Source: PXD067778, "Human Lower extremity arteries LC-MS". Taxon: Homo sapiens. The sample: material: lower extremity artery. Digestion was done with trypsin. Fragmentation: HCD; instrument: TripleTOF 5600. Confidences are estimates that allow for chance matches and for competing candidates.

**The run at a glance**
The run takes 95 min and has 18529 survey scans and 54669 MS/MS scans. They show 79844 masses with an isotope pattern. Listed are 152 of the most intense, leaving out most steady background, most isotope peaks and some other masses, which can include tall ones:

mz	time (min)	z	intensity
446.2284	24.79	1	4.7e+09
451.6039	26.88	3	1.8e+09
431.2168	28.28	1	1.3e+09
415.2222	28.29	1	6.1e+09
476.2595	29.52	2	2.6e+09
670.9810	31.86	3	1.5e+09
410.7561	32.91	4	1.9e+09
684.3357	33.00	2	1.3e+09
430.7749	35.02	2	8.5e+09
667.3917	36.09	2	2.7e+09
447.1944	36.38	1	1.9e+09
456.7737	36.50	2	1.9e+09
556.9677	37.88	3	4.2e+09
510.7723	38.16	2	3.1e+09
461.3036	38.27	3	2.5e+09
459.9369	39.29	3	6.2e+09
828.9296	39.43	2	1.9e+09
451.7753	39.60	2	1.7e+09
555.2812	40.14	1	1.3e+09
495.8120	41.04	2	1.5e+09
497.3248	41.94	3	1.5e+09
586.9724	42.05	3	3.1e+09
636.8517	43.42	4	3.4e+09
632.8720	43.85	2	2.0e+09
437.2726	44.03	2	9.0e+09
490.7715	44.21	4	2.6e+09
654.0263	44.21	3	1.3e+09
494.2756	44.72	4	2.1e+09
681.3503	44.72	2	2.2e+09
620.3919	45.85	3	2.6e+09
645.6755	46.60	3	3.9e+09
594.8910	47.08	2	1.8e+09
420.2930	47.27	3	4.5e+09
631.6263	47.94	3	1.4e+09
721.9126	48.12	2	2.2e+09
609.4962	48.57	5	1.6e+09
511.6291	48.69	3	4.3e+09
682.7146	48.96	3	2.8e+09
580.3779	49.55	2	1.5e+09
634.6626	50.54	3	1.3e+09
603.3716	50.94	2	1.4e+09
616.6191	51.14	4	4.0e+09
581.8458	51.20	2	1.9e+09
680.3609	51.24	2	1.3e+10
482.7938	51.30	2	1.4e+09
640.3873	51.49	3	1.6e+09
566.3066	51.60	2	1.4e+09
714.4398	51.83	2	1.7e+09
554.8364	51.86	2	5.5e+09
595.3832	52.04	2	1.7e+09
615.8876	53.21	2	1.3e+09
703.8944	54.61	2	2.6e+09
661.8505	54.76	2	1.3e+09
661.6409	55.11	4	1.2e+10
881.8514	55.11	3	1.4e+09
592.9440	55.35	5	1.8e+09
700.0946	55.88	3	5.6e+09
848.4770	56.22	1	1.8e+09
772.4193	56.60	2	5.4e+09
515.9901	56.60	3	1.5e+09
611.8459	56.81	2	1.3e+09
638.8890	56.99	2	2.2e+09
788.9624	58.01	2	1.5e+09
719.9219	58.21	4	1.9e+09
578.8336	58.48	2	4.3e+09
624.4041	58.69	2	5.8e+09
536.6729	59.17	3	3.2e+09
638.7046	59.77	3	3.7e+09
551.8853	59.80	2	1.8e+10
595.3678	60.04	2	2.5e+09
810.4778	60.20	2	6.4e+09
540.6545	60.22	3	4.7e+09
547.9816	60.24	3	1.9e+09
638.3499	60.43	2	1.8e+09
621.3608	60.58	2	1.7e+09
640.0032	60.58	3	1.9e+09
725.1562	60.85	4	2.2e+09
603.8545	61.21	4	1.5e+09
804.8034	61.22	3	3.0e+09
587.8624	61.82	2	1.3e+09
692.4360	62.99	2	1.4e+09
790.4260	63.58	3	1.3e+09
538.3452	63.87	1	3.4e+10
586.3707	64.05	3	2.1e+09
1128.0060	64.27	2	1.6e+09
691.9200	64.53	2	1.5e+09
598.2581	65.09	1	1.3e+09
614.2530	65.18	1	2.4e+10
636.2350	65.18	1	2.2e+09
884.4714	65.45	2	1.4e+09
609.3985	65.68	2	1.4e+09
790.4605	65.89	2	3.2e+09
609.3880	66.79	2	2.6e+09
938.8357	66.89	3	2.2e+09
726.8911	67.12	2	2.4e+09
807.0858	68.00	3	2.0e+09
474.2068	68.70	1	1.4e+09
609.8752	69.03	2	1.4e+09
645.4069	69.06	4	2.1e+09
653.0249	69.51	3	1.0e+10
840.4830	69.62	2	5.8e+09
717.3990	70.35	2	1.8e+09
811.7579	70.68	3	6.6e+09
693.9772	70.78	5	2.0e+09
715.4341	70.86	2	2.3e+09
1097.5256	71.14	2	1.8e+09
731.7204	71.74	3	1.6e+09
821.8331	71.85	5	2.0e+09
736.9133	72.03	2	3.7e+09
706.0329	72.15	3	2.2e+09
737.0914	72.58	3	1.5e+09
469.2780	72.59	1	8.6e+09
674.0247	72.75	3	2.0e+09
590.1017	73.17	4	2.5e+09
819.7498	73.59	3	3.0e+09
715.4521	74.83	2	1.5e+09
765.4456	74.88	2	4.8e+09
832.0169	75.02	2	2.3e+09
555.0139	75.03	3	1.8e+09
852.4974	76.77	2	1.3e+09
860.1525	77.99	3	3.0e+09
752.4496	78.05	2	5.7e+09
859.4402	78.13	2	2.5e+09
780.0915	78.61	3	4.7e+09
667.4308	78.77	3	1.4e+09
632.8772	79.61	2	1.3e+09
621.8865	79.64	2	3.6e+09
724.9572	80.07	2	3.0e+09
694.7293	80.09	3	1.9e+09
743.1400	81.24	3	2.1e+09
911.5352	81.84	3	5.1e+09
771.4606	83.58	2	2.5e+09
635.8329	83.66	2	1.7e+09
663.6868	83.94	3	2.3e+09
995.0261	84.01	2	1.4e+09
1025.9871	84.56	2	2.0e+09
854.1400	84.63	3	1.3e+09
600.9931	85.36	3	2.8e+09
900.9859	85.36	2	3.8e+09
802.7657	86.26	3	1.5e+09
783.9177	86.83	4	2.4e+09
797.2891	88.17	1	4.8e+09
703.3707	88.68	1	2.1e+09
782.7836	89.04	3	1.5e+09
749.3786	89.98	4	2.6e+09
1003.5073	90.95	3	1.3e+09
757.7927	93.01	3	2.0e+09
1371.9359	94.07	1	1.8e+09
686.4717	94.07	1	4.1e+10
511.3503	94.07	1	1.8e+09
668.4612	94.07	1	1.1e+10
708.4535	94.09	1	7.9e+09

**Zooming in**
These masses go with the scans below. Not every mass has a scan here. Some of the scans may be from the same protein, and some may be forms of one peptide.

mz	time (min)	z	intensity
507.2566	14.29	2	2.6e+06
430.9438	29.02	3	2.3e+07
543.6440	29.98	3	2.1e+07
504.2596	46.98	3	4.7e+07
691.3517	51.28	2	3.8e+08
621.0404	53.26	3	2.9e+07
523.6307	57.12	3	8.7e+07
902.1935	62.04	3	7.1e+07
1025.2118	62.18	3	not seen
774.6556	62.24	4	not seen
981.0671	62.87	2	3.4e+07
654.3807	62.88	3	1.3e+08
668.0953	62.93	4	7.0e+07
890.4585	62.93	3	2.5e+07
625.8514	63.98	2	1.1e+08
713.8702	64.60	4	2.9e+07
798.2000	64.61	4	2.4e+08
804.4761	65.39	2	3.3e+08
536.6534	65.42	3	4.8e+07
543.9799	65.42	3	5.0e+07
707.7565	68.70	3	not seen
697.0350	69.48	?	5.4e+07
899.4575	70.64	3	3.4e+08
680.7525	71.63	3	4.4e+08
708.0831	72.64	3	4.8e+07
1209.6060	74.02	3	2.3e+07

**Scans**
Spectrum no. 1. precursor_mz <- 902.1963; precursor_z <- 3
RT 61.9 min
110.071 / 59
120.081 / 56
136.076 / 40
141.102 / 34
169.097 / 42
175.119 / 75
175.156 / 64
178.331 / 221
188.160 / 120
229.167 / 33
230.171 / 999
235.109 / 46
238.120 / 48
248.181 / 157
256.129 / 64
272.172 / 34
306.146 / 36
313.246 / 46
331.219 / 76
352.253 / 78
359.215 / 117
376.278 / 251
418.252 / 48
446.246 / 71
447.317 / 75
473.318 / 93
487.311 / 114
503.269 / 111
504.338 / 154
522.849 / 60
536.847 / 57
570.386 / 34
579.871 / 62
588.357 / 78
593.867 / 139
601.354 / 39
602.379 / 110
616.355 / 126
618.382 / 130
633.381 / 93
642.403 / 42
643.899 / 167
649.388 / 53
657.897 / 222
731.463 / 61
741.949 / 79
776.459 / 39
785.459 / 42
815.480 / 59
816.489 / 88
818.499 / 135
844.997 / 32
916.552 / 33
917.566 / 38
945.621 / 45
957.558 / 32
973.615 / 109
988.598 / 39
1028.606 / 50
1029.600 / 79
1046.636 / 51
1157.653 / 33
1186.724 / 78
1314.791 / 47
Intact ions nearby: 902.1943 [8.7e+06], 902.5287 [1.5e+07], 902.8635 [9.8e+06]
Peptide: [TMT6plex]-ESGLK[TMT6plex]VNQPASFAVSLNGAK[TMT6plex] (confidence 99%)
Protein: Filamin-A (FLNA, P21333)
Annotated peaks:
120.081,imm. F
141.102,internal PA-CO
169.097,internal PA
230.171,intact tag
235.109,internal SF
238.120,internal PAS-H2O
256.129,internal PAS
306.146,internal ASF
331.219,a_1
359.215,b_1
376.278,y_1
418.252,a_2
446.246,b_2
447.317,y_2
487.311,b_5^2+
503.269,b_3
504.338,y_3
536.847,b_6^2+
588.357,a_4
593.867,b_7^2+
601.354,y_4-NH3
616.355,b_4
618.382,y_4
649.388,b_8-NH3^2+
657.897,b_8^2+
731.463,y_5
741.949,b_10^2+
776.459,b_11-H2O^2+
785.459,b_11^2+
818.499,y_6
917.566,y_7
945.621,a_5
973.615,b_5
988.598,y_8
1186.724,b_7
1314.791,b_8

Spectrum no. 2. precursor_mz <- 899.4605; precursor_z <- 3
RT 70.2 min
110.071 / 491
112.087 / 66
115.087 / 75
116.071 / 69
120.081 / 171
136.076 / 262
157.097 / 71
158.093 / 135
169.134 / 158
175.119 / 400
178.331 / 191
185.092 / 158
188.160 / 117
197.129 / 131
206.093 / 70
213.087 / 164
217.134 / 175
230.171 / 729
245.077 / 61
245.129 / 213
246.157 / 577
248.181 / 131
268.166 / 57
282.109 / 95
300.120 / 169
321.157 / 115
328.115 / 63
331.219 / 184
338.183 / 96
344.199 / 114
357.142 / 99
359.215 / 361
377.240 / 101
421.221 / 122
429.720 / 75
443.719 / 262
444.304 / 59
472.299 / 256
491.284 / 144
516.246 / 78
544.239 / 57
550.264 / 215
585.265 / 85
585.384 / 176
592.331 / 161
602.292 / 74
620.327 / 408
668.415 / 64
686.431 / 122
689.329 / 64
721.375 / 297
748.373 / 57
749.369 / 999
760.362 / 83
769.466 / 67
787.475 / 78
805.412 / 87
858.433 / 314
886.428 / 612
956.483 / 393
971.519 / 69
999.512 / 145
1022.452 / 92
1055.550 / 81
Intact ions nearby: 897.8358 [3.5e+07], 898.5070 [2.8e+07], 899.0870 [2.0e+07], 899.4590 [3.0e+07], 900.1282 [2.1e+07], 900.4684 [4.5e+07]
Peptide: [TMT6plex]-FNEEHIPDSPFVVPVASPSGDAR (confidence 99%)
Protein: Filamin-A (FLNA, P21333)
Annotated peaks:
110.071,imm. H
112.087,imm. R-NH3
120.081,imm. F
157.097,internal SP-CO
158.093,y_1-NH3
169.134,internal VP-CO
175.119,y_1
185.092,internal SP
197.129,internal VP
213.087,internal PD
217.134,internal PF-CO
230.171,intact tag
245.129,internal PF
246.157,y_2
268.166,internal PVA
282.109,internal PDS-H2O
300.120,internal PDS
344.199,internal PFV
357.142,internal PSGD
377.240,b_1
443.719,b_5^2+
491.284,b_2
544.239,internal PDSPF
585.265,y_6-NH3
592.331,a_3
602.292,y_6
620.327,b_3
689.329,y_7
721.375,a_4
749.369,b_4
760.362,y_8
858.433,a_5
886.428,b_5
956.483,y_10
971.519,a_6
999.512,b_6
1055.550,y_11

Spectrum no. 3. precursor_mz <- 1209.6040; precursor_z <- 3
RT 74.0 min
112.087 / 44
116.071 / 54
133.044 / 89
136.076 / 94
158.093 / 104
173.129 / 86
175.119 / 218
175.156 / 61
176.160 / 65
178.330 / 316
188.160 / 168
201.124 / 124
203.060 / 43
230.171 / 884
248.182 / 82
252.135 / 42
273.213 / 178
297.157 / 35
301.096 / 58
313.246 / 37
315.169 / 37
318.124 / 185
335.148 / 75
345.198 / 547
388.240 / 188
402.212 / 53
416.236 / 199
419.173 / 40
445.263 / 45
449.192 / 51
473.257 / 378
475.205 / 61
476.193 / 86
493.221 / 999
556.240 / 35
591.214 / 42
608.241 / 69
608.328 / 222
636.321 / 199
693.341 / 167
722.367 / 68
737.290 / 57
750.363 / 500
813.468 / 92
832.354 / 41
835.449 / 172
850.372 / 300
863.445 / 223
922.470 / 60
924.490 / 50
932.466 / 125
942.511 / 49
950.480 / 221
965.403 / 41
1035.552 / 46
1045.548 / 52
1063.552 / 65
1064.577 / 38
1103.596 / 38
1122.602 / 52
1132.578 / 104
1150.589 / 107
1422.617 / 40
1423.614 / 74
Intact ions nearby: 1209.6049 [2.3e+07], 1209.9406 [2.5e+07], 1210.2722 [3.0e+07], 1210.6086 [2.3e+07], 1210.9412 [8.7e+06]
Peptide: [TMT6plex]-DAGYGGLSLSIEGPSK[TMT6plex]VDINTEDLEDGTC[Carbamidomethyl]R (confidence 99%)
Protein: Filamin-A (FLNA, P21333)
Annotated peaks:
112.087,imm. R-NH3
133.044,imm. C(cam)
136.076,imm. Y
158.093,y_1-NH3
173.129,internal LS-CO
175.119,y_1
201.124,internal LS
230.171,intact tag
315.169,internal GGLS
318.124,y_2-NH3
335.148,y_2
345.198,b_1
388.240,a_2
416.236,b_2
419.173,y_3-NH3
445.263,a_3
473.257,b_3
475.205,y_4-H2O
476.193,y_4-NH3
493.221,y_4
591.214,y_5-NH3
608.241,y_5
608.328,a_4
636.321,b_4
693.341,b_5
722.367,a_6
737.290,y_6
750.363,b_6
832.354,y_7-H2O
835.449,a_7
850.372,y_7
863.445,b_7
932.466,b_8-H2O
950.480,b_8
965.403,y_8
1045.548,b_9-H2O
1063.552,b_9
1122.602,a_10
1132.578,b_10-H2O
1150.589,b_10
1422.617,y_12

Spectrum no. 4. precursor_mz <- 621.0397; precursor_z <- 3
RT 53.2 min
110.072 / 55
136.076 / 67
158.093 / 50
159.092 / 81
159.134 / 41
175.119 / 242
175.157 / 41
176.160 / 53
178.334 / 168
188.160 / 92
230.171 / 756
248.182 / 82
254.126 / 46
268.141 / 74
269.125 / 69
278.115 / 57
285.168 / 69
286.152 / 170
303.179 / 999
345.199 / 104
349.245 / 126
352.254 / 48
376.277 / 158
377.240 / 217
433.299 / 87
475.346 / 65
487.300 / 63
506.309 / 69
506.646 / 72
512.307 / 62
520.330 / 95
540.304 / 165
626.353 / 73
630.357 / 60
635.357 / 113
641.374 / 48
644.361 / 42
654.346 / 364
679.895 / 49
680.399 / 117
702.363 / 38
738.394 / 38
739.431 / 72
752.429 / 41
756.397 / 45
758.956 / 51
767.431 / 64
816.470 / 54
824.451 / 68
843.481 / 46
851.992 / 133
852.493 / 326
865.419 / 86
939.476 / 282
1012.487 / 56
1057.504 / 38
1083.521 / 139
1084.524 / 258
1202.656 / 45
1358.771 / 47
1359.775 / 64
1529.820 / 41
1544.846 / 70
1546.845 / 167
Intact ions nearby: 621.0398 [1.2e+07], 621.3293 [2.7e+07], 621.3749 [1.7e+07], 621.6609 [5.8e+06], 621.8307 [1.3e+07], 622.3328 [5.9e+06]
Peptide: [TMT6plex]-DK[TMT6plex]GEYTLVVK[TMT6plex], carrying a sodium ion in place of a proton (+21.982 Da) at an undetermined site (confidence 40%)
Protein: Filamin-A (FLNA, P21333), if the peptide is right
Annotated peaks:
136.076,imm. Y
230.171,intact tag
345.199,b_1
376.277,y_1
475.346,y_2
506.309,y_9^3+
506.646,y_9^3+ iso1
644.361,b_7^2+
758.956,y_9^2+

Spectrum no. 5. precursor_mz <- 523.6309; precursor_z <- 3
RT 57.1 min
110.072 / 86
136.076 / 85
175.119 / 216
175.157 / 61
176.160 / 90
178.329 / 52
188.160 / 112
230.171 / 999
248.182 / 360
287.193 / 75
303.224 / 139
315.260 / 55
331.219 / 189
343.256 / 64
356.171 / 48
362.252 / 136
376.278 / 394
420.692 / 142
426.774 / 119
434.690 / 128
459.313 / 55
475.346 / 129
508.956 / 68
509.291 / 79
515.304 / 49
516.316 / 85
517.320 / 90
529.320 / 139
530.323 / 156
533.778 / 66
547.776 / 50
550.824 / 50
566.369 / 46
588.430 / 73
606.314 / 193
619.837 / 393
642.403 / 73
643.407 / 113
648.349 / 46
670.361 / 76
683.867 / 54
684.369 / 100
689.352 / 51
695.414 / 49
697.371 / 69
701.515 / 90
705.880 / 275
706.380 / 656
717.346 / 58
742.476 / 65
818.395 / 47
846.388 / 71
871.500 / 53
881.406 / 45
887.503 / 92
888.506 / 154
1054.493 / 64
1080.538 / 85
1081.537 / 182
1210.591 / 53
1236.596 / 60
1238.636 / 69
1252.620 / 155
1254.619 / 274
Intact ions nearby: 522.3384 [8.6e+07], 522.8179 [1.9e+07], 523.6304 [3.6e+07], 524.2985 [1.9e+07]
Peptide: [TMT6plex]-TPC[Carbamidomethyl]EEILVK[TMT6plex] and a sodium ion in place of a proton (+21.982 Da), position not fixed by the fragments (confidence 90%)
Protein: Filamin-A (FLNA, P21333)
Annotated peaks:
230.171,intact tag
303.224,a_1
331.219,b_1
376.278,y_1
426.774,y_5^2+
475.346,y_2
588.430,y_3
619.837,y_8^2+
689.352,a_4
701.515,y_4
717.346,b_4

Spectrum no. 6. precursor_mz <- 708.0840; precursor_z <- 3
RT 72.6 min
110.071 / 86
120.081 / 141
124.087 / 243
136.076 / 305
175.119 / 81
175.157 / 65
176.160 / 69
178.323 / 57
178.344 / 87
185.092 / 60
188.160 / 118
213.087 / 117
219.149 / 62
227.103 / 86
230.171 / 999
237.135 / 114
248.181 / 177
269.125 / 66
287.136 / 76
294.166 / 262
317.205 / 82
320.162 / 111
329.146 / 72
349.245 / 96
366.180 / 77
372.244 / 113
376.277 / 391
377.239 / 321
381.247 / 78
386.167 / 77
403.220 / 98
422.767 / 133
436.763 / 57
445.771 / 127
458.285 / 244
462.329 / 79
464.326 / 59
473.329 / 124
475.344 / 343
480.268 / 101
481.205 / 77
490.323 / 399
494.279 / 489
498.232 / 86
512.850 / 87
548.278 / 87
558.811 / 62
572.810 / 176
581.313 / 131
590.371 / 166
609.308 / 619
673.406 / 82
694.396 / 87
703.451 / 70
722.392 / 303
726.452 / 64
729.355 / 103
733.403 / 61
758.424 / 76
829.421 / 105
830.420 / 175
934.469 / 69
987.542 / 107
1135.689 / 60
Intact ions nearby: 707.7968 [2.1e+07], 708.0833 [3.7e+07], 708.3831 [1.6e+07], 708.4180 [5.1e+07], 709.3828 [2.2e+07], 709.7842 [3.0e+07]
Peptide: [TMT6plex]-FIPREN[Deamidated]GVYLIDVK[TMT6plex] (confidence 99%)
Protein: Filamin-A (FLNA, P21333)
Annotated peaks:
120.081,imm. F
136.076,imm. Y
230.171,intact tag
320.162,internal GVY
349.245,a_1
372.244,b_4^2+
376.277,y_1
377.239,b_1
436.763,b_5^2+
462.329,a_2
475.344,y_2
490.323,b_2
494.279,b_6^2+
498.232,internal PREN[Deamidated]
590.371,y_3
703.451,y_4
726.452,b_4-NH3
758.424,b_11-NH3^2+
987.542,b_6
1135.689,y_8

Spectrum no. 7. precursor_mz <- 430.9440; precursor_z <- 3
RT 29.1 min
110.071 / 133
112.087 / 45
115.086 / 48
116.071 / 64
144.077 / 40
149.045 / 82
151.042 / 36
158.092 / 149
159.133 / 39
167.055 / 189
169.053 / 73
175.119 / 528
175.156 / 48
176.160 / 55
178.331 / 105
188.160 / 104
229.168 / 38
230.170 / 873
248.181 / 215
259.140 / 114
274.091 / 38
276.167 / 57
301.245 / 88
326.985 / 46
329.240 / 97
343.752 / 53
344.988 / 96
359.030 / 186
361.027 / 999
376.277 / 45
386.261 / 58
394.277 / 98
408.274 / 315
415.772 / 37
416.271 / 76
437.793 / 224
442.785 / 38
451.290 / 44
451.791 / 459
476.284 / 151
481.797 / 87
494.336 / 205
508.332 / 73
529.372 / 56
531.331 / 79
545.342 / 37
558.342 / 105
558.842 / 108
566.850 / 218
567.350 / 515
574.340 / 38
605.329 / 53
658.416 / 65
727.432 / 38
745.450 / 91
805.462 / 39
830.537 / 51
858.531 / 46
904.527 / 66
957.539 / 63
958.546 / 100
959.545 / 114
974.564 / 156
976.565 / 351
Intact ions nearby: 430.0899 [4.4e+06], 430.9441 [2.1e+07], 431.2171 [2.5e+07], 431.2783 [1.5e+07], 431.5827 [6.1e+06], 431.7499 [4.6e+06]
Peptide: [TMT6plex]-VK[TMT6plex]ESITR (confidence 99%)
Protein: Filamin-A (FLNA, P21333) (or a close relative)
Annotated peaks:
112.087,imm. R-NH3
158.092,y_1-NH3
175.119,y_1
230.170,intact tag
259.140,y_2-NH3
276.167,y_2
301.245,a_1
329.240,b_1
343.752,b_2^2+
408.274,b_3^2+
442.785,b_4-H2O^2+
451.791,b_4^2+
476.284,y_4
481.797,y_6^2+
508.332,b_5^2+
574.340,internal K[TMT6plex]ES
605.329,y_5

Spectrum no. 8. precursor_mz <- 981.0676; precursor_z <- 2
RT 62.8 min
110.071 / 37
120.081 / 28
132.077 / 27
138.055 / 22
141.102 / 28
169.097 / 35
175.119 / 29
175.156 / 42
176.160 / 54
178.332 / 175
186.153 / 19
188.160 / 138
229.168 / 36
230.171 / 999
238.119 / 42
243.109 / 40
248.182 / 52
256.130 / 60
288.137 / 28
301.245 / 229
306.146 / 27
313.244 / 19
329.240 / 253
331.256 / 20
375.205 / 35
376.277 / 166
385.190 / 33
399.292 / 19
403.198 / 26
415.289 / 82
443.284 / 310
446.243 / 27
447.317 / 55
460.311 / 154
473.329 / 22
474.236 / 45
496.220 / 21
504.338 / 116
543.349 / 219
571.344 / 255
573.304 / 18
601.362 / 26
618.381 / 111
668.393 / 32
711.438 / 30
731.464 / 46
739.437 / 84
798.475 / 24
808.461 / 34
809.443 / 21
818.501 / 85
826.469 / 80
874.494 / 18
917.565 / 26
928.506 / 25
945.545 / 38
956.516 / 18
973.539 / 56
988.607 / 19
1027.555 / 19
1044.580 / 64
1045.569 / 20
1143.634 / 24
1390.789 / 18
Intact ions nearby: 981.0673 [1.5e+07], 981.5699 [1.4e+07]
Compared with scan 1, this peptide measures about 743.45 Da lighter. Shared peaks include that scan's y_1, y_2, y_3, y_4, y_5, y_6, y_7 and y_8. Moved by the same mass: scan 1's b_7 to 443.284 (b_2 here), b_8 to 571.344 (b_3 here).
Peptide: [TMT6plex]-VNQPASFAVSLNGAK[TMT6plex] (confidence 99%)
Protein: Filamin-A (FLNA, P21333)
Annotated peaks:
120.081,imm. F
141.102,internal PA-CO
169.097,internal PA
230.171,intact tag
238.119,internal PAS-H2O
243.109,internal NQ
256.130,internal PAS
288.137,internal ASF-H2O
301.245,a_1
306.146,internal ASF
329.240,b_1
376.277,y_1
403.198,internal PASF
415.289,a_2
443.284,b_2
447.317,y_2
474.236,internal PASFA
504.338,y_3
543.349,a_3
571.344,b_3
573.304,internal PASFAV
601.362,y_4-NH3
618.381,y_4
668.393,b_4
711.438,a_5
731.464,y_5
739.437,b_5
798.475,a_6
808.461,b_6-H2O
809.443,b_6-NH3
818.501,y_6
826.469,b_6
917.565,y_7
945.545,a_7
956.516,b_7-NH3
973.539,b_7
988.607,y_8
1027.555,b_8-NH3
1044.580,b_8
1143.634,b_9
1390.789,y_12

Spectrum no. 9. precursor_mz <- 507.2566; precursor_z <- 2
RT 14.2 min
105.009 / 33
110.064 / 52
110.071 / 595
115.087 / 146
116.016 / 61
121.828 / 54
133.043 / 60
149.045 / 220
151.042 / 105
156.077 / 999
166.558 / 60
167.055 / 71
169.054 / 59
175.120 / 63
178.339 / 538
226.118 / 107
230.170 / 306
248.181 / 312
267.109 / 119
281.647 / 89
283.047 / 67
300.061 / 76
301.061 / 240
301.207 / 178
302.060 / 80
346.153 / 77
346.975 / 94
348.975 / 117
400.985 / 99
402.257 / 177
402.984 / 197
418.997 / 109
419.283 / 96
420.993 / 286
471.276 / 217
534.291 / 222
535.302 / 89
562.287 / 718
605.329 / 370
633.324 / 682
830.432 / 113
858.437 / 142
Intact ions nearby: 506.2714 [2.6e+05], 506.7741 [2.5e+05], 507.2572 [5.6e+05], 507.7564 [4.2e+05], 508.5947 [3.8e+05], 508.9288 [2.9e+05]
Peptide: [TMT6plex]-ATC[Carbamidomethyl]APQH (confidence 95%)
Protein: Filamin-A (FLNA, P21333)
Annotated peaks:
110.071,imm. H
133.043,imm. C(cam)
156.077,y_1
226.118,internal PQ
230.170,intact tag
267.109,y_2-NH3
301.207,b_1
402.257,b_2
534.291,a_3
562.287,b_3
605.329,a_4
633.324,b_4
858.437,b_6

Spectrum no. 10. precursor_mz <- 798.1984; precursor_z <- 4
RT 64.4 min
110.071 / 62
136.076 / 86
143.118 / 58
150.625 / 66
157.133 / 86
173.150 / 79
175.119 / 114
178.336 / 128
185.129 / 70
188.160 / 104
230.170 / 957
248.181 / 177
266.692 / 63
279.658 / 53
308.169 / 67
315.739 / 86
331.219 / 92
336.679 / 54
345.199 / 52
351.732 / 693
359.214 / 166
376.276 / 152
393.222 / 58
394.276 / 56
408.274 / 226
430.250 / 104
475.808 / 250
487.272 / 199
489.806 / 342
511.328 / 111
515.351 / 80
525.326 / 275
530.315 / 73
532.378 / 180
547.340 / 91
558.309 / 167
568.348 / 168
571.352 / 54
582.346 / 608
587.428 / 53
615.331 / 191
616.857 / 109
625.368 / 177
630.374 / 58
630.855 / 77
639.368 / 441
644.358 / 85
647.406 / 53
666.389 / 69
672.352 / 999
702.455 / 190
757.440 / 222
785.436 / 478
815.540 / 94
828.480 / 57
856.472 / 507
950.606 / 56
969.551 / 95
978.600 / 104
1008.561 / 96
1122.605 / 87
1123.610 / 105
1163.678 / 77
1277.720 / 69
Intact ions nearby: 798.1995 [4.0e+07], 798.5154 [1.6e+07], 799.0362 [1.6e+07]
Peptide: [TMT6plex]-EAGAGGLAIAVEGPSK[TMT6plex]AEISFEDRK[TMT6plex] (confidence 99%)
Protein: Filamin-A (FLNA, P21333)
Annotated peaks:
230.170,intact tag
266.692,y_2^2+
331.219,a_1
359.214,b_1
376.276,y_1
430.250,b_2
487.272,b_3
515.351,y_2-NH3
530.315,a_4
532.378,y_2
558.309,b_4
615.331,b_5
630.374,y_3-NH3
644.358,a_6
647.406,y_3
672.352,b_6
757.440,a_7
785.436,b_7
828.480,a_8
856.472,b_8
969.551,b_9

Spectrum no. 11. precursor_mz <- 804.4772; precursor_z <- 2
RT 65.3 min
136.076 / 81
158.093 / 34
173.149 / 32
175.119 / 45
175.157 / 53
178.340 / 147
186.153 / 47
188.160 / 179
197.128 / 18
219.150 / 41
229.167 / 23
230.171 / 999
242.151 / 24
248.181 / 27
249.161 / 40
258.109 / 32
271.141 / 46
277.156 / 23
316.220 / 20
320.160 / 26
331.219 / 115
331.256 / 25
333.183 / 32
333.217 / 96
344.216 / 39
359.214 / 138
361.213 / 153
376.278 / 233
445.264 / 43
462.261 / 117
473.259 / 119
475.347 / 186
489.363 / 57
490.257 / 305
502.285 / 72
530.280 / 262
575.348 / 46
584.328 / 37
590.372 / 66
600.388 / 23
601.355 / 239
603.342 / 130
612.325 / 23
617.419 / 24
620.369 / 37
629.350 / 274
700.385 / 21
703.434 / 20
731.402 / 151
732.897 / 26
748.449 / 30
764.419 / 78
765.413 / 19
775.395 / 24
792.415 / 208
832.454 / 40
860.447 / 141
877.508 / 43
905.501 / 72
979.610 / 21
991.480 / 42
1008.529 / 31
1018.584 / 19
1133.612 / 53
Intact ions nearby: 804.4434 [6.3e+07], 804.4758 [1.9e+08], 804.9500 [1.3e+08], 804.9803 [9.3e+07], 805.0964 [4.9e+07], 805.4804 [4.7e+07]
Against scan 6, this peptide measures about 514.29 Da lighter. Shared peaks include scan 6's y_1, y_2 and y_3. Shifted by that mass: that scan's b_6 to 473.259 (b_2 here).
Peptide: [TMT6plex]-ENGVYLIDVK[TMT6plex] (confidence 99%)
Protein: Filamin-A (FLNA, P21333)
Annotated peaks:
136.076,imm. Y
230.171,intact tag
271.141,internal NGV
320.160,internal GVY
331.219,a_1
359.214,b_1
376.278,y_1
445.264,a_2
473.259,b_2
475.347,y_2
502.285,a_3
530.280,b_3
590.372,y_3
601.355,a_4
612.325,b_4-NH3
629.350,b_4
764.419,a_5
775.395,b_5-NH3
792.415,b_5
905.501,b_6
979.610,y_6
1018.584,b_7
1133.612,b_8
Likely interfering peptide: [TMT6plex]-MELQEMQLK[TMT6plex], 2+, precursor 804.45. Ions: y_2 489.363, b_2 490.257, b_3 603.342, y_3 617.419, b_4 731.402, b_5 860.447, y_5 877.508, b_6 991.480

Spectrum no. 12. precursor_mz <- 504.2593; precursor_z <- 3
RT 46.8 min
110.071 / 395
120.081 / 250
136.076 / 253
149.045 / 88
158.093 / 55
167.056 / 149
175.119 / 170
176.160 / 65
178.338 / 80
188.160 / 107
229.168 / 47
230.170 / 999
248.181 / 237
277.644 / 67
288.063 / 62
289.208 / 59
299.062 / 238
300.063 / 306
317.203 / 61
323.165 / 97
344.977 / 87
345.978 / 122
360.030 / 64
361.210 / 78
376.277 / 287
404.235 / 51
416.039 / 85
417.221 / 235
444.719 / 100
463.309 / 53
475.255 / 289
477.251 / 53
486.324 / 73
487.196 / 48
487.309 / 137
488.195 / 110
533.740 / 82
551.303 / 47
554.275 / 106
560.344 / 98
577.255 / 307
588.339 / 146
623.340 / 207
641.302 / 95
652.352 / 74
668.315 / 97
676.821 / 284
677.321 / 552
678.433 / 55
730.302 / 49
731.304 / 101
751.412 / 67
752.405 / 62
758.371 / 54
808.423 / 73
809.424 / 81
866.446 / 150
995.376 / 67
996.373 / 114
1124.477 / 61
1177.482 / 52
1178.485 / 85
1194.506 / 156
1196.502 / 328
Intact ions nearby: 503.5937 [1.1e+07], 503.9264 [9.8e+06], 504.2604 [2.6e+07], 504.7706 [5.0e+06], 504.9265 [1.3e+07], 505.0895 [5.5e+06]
Peptide: [TMT6plex]-SSFTVDC[Carbamidomethyl]SK[TMT6plex], carrying a sodium ion in place of a proton (+21.982 Da) at an undetermined site (confidence 40%)
Protein: Filamin-A (FLNA, P21333), if the peptide is right
Annotated peaks:
120.081,imm. F
230.170,intact tag
289.208,a_1
317.203,b_1
376.277,y_1
404.235,b_2
463.309,y_2
551.303,b_3
554.275,y_7^2+
623.340,y_3
652.352,b_4

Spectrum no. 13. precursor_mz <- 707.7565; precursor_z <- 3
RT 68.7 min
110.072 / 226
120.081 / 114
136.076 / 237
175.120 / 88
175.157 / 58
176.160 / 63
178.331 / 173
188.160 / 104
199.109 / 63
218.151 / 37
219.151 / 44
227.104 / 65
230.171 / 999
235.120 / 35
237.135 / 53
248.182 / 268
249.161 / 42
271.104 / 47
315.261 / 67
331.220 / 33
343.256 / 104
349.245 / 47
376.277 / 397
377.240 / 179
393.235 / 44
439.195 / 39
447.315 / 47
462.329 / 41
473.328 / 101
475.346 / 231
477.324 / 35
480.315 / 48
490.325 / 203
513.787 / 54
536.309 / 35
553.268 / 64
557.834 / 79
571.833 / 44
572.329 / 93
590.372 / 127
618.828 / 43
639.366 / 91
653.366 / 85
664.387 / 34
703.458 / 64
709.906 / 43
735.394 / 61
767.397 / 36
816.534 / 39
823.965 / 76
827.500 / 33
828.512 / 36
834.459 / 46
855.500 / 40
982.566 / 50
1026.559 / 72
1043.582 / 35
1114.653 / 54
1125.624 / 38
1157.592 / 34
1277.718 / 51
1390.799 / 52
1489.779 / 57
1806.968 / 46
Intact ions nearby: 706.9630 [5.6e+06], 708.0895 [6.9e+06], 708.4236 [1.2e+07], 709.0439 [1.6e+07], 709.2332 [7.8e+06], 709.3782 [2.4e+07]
Against scan 6, the neutral mass is about 0.98 Da lighter. Shared peaks include scan 6's b_1, b_2, y_1, y_2, y_3 and y_4.
Peptide: [TMT6plex]-FIPRENGVYLIDVK[TMT6plex] (confidence 99%)
Protein: Filamin-A (FLNA, P21333)
Annotated peaks:
120.081,imm. F
136.076,imm. Y
230.171,intact tag
349.245,a_1
376.277,y_1
377.240,b_1
462.329,a_2
475.346,y_2
490.325,b_2
513.787,b_7-NH3^2+
571.833,b_8^2+
590.372,y_3
653.366,b_9^2+
703.458,y_4
709.906,b_10^2+
823.965,b_12^2+
855.500,b_5-NH3
1026.559,b_7-NH3
1043.582,b_7
1125.624,b_8-NH3

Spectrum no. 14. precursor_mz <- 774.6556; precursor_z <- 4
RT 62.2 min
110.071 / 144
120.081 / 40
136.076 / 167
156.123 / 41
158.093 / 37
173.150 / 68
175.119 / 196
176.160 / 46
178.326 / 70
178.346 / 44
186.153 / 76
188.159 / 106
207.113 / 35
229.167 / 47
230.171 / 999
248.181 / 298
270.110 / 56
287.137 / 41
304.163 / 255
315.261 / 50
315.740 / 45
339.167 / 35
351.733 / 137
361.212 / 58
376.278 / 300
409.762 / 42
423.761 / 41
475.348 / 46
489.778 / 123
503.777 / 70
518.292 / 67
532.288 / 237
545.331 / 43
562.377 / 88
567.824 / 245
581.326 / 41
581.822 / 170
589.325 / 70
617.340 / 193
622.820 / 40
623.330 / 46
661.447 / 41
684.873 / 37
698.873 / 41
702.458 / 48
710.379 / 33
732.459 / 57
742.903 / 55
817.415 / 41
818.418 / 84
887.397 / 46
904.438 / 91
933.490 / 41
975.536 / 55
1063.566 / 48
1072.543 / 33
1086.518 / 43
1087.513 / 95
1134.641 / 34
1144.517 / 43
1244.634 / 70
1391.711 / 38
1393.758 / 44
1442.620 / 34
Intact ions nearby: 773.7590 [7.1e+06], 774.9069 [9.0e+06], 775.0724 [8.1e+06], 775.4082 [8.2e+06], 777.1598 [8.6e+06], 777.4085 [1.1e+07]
Peptide: [TMT6plex]-K[TMT6plex]DGSC[Carbamidomethyl]GVAYVVQEPGDYEVSVK[TMT6plex] with a sodium ion in place of a proton (+21.982 Da) (unlocalised) (confidence 90%)
Protein: Filamin-A (FLNA, P21333)
Annotated peaks:
136.076,imm. Y
230.171,intact tag
270.110,internal PGD
351.733,b_2^2+
376.278,y_1
423.761,b_4^2+
475.348,y_2
503.777,b_5^2+
532.288,b_6^2+
562.377,y_3
581.822,b_7^2+
617.340,b_8^2+
622.820,y_9^2+
661.447,y_4
698.873,b_9^2+
702.458,b_2
975.536,y_6
1063.566,b_6
1072.543,y_7-H2O
1244.634,y_9

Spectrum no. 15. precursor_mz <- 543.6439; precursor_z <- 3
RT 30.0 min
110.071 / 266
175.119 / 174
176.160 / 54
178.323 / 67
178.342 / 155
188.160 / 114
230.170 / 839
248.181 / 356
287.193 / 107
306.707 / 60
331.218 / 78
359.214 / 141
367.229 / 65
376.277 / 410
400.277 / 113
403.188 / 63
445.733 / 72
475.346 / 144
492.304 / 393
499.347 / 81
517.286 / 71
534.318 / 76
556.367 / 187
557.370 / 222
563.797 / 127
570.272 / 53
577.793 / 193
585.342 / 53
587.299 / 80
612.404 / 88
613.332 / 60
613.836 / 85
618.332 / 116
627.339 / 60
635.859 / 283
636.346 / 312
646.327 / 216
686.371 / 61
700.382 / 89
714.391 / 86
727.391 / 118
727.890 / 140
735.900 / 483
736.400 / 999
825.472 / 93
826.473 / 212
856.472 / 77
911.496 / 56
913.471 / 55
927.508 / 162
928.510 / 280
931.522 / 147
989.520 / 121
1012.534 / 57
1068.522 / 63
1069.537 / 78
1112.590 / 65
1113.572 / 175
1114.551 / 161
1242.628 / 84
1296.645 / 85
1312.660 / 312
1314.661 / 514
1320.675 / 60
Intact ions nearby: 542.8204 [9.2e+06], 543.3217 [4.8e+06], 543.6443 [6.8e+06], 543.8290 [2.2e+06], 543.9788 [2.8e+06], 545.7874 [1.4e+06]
Peptide: unknown

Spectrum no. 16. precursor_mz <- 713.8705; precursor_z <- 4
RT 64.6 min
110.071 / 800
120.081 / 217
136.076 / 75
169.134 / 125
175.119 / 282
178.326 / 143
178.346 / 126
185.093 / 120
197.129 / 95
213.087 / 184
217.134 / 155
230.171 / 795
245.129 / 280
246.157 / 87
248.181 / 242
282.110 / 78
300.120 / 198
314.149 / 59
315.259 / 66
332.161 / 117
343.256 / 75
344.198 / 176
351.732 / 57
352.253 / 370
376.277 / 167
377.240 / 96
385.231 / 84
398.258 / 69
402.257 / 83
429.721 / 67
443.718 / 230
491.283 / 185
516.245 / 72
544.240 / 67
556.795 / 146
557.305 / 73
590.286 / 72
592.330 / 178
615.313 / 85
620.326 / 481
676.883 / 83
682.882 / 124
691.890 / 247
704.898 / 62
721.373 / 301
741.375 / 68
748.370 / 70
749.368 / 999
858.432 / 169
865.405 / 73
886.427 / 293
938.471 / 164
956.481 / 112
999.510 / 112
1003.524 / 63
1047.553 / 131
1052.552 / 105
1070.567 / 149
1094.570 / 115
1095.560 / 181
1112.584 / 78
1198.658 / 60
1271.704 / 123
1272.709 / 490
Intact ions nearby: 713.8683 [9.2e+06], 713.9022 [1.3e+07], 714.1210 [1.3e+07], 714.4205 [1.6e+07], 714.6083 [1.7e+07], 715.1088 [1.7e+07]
Relative to scan 2, this peptide measures about 156.09 Da heavier. Shared peaks include that scan's b_1, b_2, b_3, b_4, b_5, b_5^2+, b_6 and y_1. Shifted by that mass: scan 2's y_2 to 402.257 (y_3 here), y_10 to 1112.584 (y_11 here).
Peptide: [TMT6plex]-FNEEHIPDSPFVVPVASPSGDARR (confidence 90%)
Protein: Filamin-A (FLNA, P21333)
Annotated peaks:
110.071,imm. H
120.081,imm. F
169.134,internal VP-CO
175.119,y_1
185.093,internal SP
197.129,internal VP
213.087,internal PD
217.134,internal PF-CO
230.171,intact tag
245.129,internal PF
282.110,internal PDS-H2O
300.120,internal PDS
314.149,internal SPF-H2O
332.161,internal SPF
344.198,internal PFV
377.240,b_1
385.231,y_3-NH3
402.257,y_3
443.718,b_5^2+
491.283,b_2
544.240,internal PDSPF
556.795,y_11^2+
592.330,a_3
620.326,b_3
721.373,a_4
749.368,b_4
858.432,a_5
886.427,b_5
999.510,b_6
1052.552,y_20^2+
1094.570,y_11-H2O
1095.560,y_11-NH3
1112.584,y_11

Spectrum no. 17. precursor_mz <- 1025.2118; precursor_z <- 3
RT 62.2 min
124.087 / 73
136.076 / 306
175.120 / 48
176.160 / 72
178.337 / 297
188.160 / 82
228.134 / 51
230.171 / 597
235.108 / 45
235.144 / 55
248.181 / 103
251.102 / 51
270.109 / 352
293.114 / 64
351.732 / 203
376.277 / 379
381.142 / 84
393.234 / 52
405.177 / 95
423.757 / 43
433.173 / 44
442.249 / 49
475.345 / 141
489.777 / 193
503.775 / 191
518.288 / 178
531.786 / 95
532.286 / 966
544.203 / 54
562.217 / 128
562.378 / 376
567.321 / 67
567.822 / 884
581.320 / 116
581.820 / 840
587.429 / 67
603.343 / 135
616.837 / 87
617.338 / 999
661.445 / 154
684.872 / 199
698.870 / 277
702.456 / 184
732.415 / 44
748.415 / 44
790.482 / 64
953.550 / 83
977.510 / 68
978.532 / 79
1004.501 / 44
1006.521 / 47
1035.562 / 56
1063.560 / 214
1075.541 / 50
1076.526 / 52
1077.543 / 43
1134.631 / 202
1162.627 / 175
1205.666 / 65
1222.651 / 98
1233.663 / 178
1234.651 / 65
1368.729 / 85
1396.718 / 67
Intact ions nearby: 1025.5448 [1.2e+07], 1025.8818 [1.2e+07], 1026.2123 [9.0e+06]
Compared with scan 14, this peptide measures about 21.98 Da lighter. Recurring here: scan 14's b_6^2+, b_7^2+, b_8^2+, b_9^2+, y_1, y_2, y_3 and y_4. Shifted by that mass: that scan's y_6 to 953.550, y_9 to 1222.651.
Peptide: [TMT6plex]-K[TMT6plex]DGSC[Carbamidomethyl]GVAYVVQEPGDYEVSVK[TMT6plex] (confidence 99%)
Protein: Filamin-A (FLNA, P21333)
Annotated peaks:
136.076,imm. Y
228.134,internal VQ
230.171,intact tag
235.108,internal AY
270.109,internal PGD
293.114,internal YE
351.732,b_2^2+
376.277,y_1
423.757,b_4^2+
433.173,internal PGDY
475.345,y_2
503.775,b_5^2+
532.286,b_6^2+
562.217,internal PGDYE
562.378,y_3
581.820,b_7^2+
587.429,b_1
617.338,b_8^2+
661.445,y_4
698.870,b_9^2+
702.456,b_2
790.482,y_5
953.550,y_6
1035.562,a_6
1063.560,b_6
1134.631,a_7
1162.627,b_7
1205.666,a_8
1222.651,y_9
1233.663,b_8

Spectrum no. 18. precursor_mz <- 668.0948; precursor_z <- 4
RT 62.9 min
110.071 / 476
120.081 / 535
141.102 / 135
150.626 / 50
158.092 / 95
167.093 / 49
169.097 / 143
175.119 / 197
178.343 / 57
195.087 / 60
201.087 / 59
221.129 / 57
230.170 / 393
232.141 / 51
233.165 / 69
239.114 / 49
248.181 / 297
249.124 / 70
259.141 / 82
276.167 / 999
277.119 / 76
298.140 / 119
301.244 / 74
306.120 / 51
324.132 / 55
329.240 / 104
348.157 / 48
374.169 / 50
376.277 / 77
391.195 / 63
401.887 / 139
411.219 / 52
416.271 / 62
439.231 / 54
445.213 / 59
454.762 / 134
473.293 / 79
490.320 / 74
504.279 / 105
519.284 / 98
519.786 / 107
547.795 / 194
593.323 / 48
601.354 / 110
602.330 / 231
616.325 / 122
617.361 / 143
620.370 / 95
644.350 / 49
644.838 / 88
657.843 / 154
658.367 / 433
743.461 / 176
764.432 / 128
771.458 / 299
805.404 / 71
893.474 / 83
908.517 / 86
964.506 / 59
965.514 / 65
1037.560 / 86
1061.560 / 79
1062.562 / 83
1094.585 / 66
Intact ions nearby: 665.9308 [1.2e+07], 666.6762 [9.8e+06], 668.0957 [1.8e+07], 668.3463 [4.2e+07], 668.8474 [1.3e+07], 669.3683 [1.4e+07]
Peptide: [TMT6plex]-VSGQGLHEGHTFEPAEFIIDTR (confidence 99%)
Protein: Filamin-A (FLNA, P21333)
Annotated peaks:
110.071,imm. H
120.081,imm. F
141.102,internal PA-CO
158.092,y_1-NH3
167.093,internal GH-CO
169.097,internal PA
175.119,y_1
195.087,internal GH
201.087,internal AE
221.129,internal TF-CO
230.170,intact tag
239.114,internal HT
249.124,internal TF
259.141,y_2-NH3
276.167,y_2
277.119,internal FE
298.140,internal EPA
301.244,a_1
306.120,internal HEG-H2O
324.132,internal HEG
329.240,b_1
348.157,internal AEF
374.169,y_3-NH3
391.195,y_3
411.219,b_10^3+
416.271,b_2
445.213,internal FEPA
454.762,b_7^2+
473.293,b_3
504.279,y_4
519.284,b_8^2+
519.786,b_8^2+ iso1
547.795,b_9^2+
601.354,b_4
616.325,b_10^2+
617.361,y_5
657.843,b_11-H2O^2+
658.367,b_5
743.461,a_6
764.432,y_6
771.458,b_6
893.474,y_7
908.517,b_7
964.506,y_8
965.514,y_8 iso1
1037.560,b_8
1061.560,y_9
1062.562,y_9 iso1
1094.585,b_9

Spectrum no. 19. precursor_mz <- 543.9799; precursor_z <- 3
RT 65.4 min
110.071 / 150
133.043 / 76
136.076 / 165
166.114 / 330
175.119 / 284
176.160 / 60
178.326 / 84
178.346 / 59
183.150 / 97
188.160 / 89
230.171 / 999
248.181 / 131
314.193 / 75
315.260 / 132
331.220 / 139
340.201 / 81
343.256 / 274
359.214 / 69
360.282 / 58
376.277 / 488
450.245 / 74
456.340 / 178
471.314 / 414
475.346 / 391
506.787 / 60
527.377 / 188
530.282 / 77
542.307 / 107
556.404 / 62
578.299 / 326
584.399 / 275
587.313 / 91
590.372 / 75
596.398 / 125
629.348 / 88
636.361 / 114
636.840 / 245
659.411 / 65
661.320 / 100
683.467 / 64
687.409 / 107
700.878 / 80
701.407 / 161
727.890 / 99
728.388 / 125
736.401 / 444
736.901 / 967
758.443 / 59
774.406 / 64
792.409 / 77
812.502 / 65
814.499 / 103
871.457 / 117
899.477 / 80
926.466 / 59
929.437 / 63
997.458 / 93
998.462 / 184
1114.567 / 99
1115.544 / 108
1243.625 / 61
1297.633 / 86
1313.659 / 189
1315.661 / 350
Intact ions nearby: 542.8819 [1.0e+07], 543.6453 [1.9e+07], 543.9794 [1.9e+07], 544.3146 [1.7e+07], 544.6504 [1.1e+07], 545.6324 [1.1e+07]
Against scan 11, this peptide measures about 21.98 Da heavier. Recurring here: scan 11's b_1, b_3, b_4, b_5, y_1 and y_2.
Peptide: [TMT6plex]-ENGVYLIDVK[TMT6plex] with a sodium ion in place of a proton (+21.982 Da) (unlocalised) (confidence 90%)
Protein: Filamin-A (FLNA, P21333)
Annotated peaks:
136.076,imm. Y
230.171,intact tag
331.220,a_1
359.214,b_1
376.277,y_1
475.346,y_2
530.282,b_3
629.348,b_4
636.361,y_9^2+
774.406,b_5-H2O
792.409,b_5

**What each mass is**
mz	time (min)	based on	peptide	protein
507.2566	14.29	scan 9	[TMT6plex]-ATC[Carbamidomethyl]APQH	FLNA
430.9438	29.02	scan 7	[TMT6plex]-VK[TMT6plex]ESITR	FLNA (or a close relative)
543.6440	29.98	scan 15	not assigned	-
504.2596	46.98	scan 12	[TMT6plex]-SSFTVDC[Carbamidomethyl]SK[TMT6plex] + a sodium ion in place of a proton (+21.982 Da) (site open) (only a guess)	FLNA, if the peptide is right
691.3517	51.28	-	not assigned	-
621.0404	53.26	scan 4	[TMT6plex]-DK[TMT6plex]GEYTLVVK[TMT6plex] with a sodium ion in place of a proton (+21.982 Da) (unlocalised) (only a guess)	FLNA, if the peptide is right
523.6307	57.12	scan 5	[TMT6plex]-TPC[Carbamidomethyl]EEILVK[TMT6plex] with a sodium ion in place of a proton (+21.982 Da) (unlocalised)	FLNA
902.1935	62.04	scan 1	[TMT6plex]-ESGLK[TMT6plex]VNQPASFAVSLNGAK[TMT6plex]	FLNA
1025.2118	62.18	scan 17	[TMT6plex]-K[TMT6plex]DGSC[Carbamidomethyl]GVAYVVQEPGDYEVSVK[TMT6plex]	FLNA
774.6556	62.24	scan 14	[TMT6plex]-K[TMT6plex]DGSC[Carbamidomethyl]GVAYVVQEPGDYEVSVK[TMT6plex] plus a sodium ion in place of a proton (+21.982 Da), site not determined	FLNA
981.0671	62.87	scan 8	[TMT6plex]-VNQPASFAVSLNGAK[TMT6plex]	FLNA
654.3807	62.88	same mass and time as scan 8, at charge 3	[TMT6plex]-VNQPASFAVSLNGAK[TMT6plex]	FLNA
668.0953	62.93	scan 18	[TMT6plex]-VSGQGLHEGHTFEPAEFIIDTR	FLNA
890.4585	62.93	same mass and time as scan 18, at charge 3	[TMT6plex]-VSGQGLHEGHTFEPAEFIIDTR	FLNA
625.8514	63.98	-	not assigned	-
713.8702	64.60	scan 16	[TMT6plex]-FNEEHIPDSPFVVPVASPSGDARR	FLNA
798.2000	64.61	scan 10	[TMT6plex]-EAGAGGLAIAVEGPSK[TMT6plex]AEISFEDRK[TMT6plex]	FLNA
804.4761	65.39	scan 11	[TMT6plex]-ENGVYLIDVK[TMT6plex]	FLNA
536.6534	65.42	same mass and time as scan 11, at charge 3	[TMT6plex]-ENGVYLIDVK[TMT6plex]	FLNA
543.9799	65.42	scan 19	[TMT6plex]-ENGVYLIDVK[TMT6plex], carrying a sodium ion in place of a proton (+21.982 Da) at an undetermined site	FLNA
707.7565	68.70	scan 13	[TMT6plex]-FIPRENGVYLIDVK[TMT6plex]	FLNA
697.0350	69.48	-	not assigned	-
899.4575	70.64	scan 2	[TMT6plex]-FNEEHIPDSPFVVPVASPSGDAR	FLNA
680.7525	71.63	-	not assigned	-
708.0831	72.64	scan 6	[TMT6plex]-FIPREN[Deamidated]GVYLIDVK[TMT6plex]	FLNA
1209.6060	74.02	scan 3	[TMT6plex]-DAGYGGLSLSIEGPSK[TMT6plex]VDINTEDLEDGTC[Carbamidomethyl]R	FLNA

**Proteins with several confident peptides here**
- Scans 1, 2, 3, 5, 6, 7, 8, 9, 10, 11, 13, 14, 16, 17, 18 and 19: 13 peptides of Filamin-A (FLNA, P21333). These scans cover residues 2052-2103, 2140-2146, 2265-2334, 2342-2361, 2392-2405, 2541-2547 and 2599-2607 of its 2647 residues. 1 of the peptides could also come from a close relative. Scans 4 and 12 may belong here too.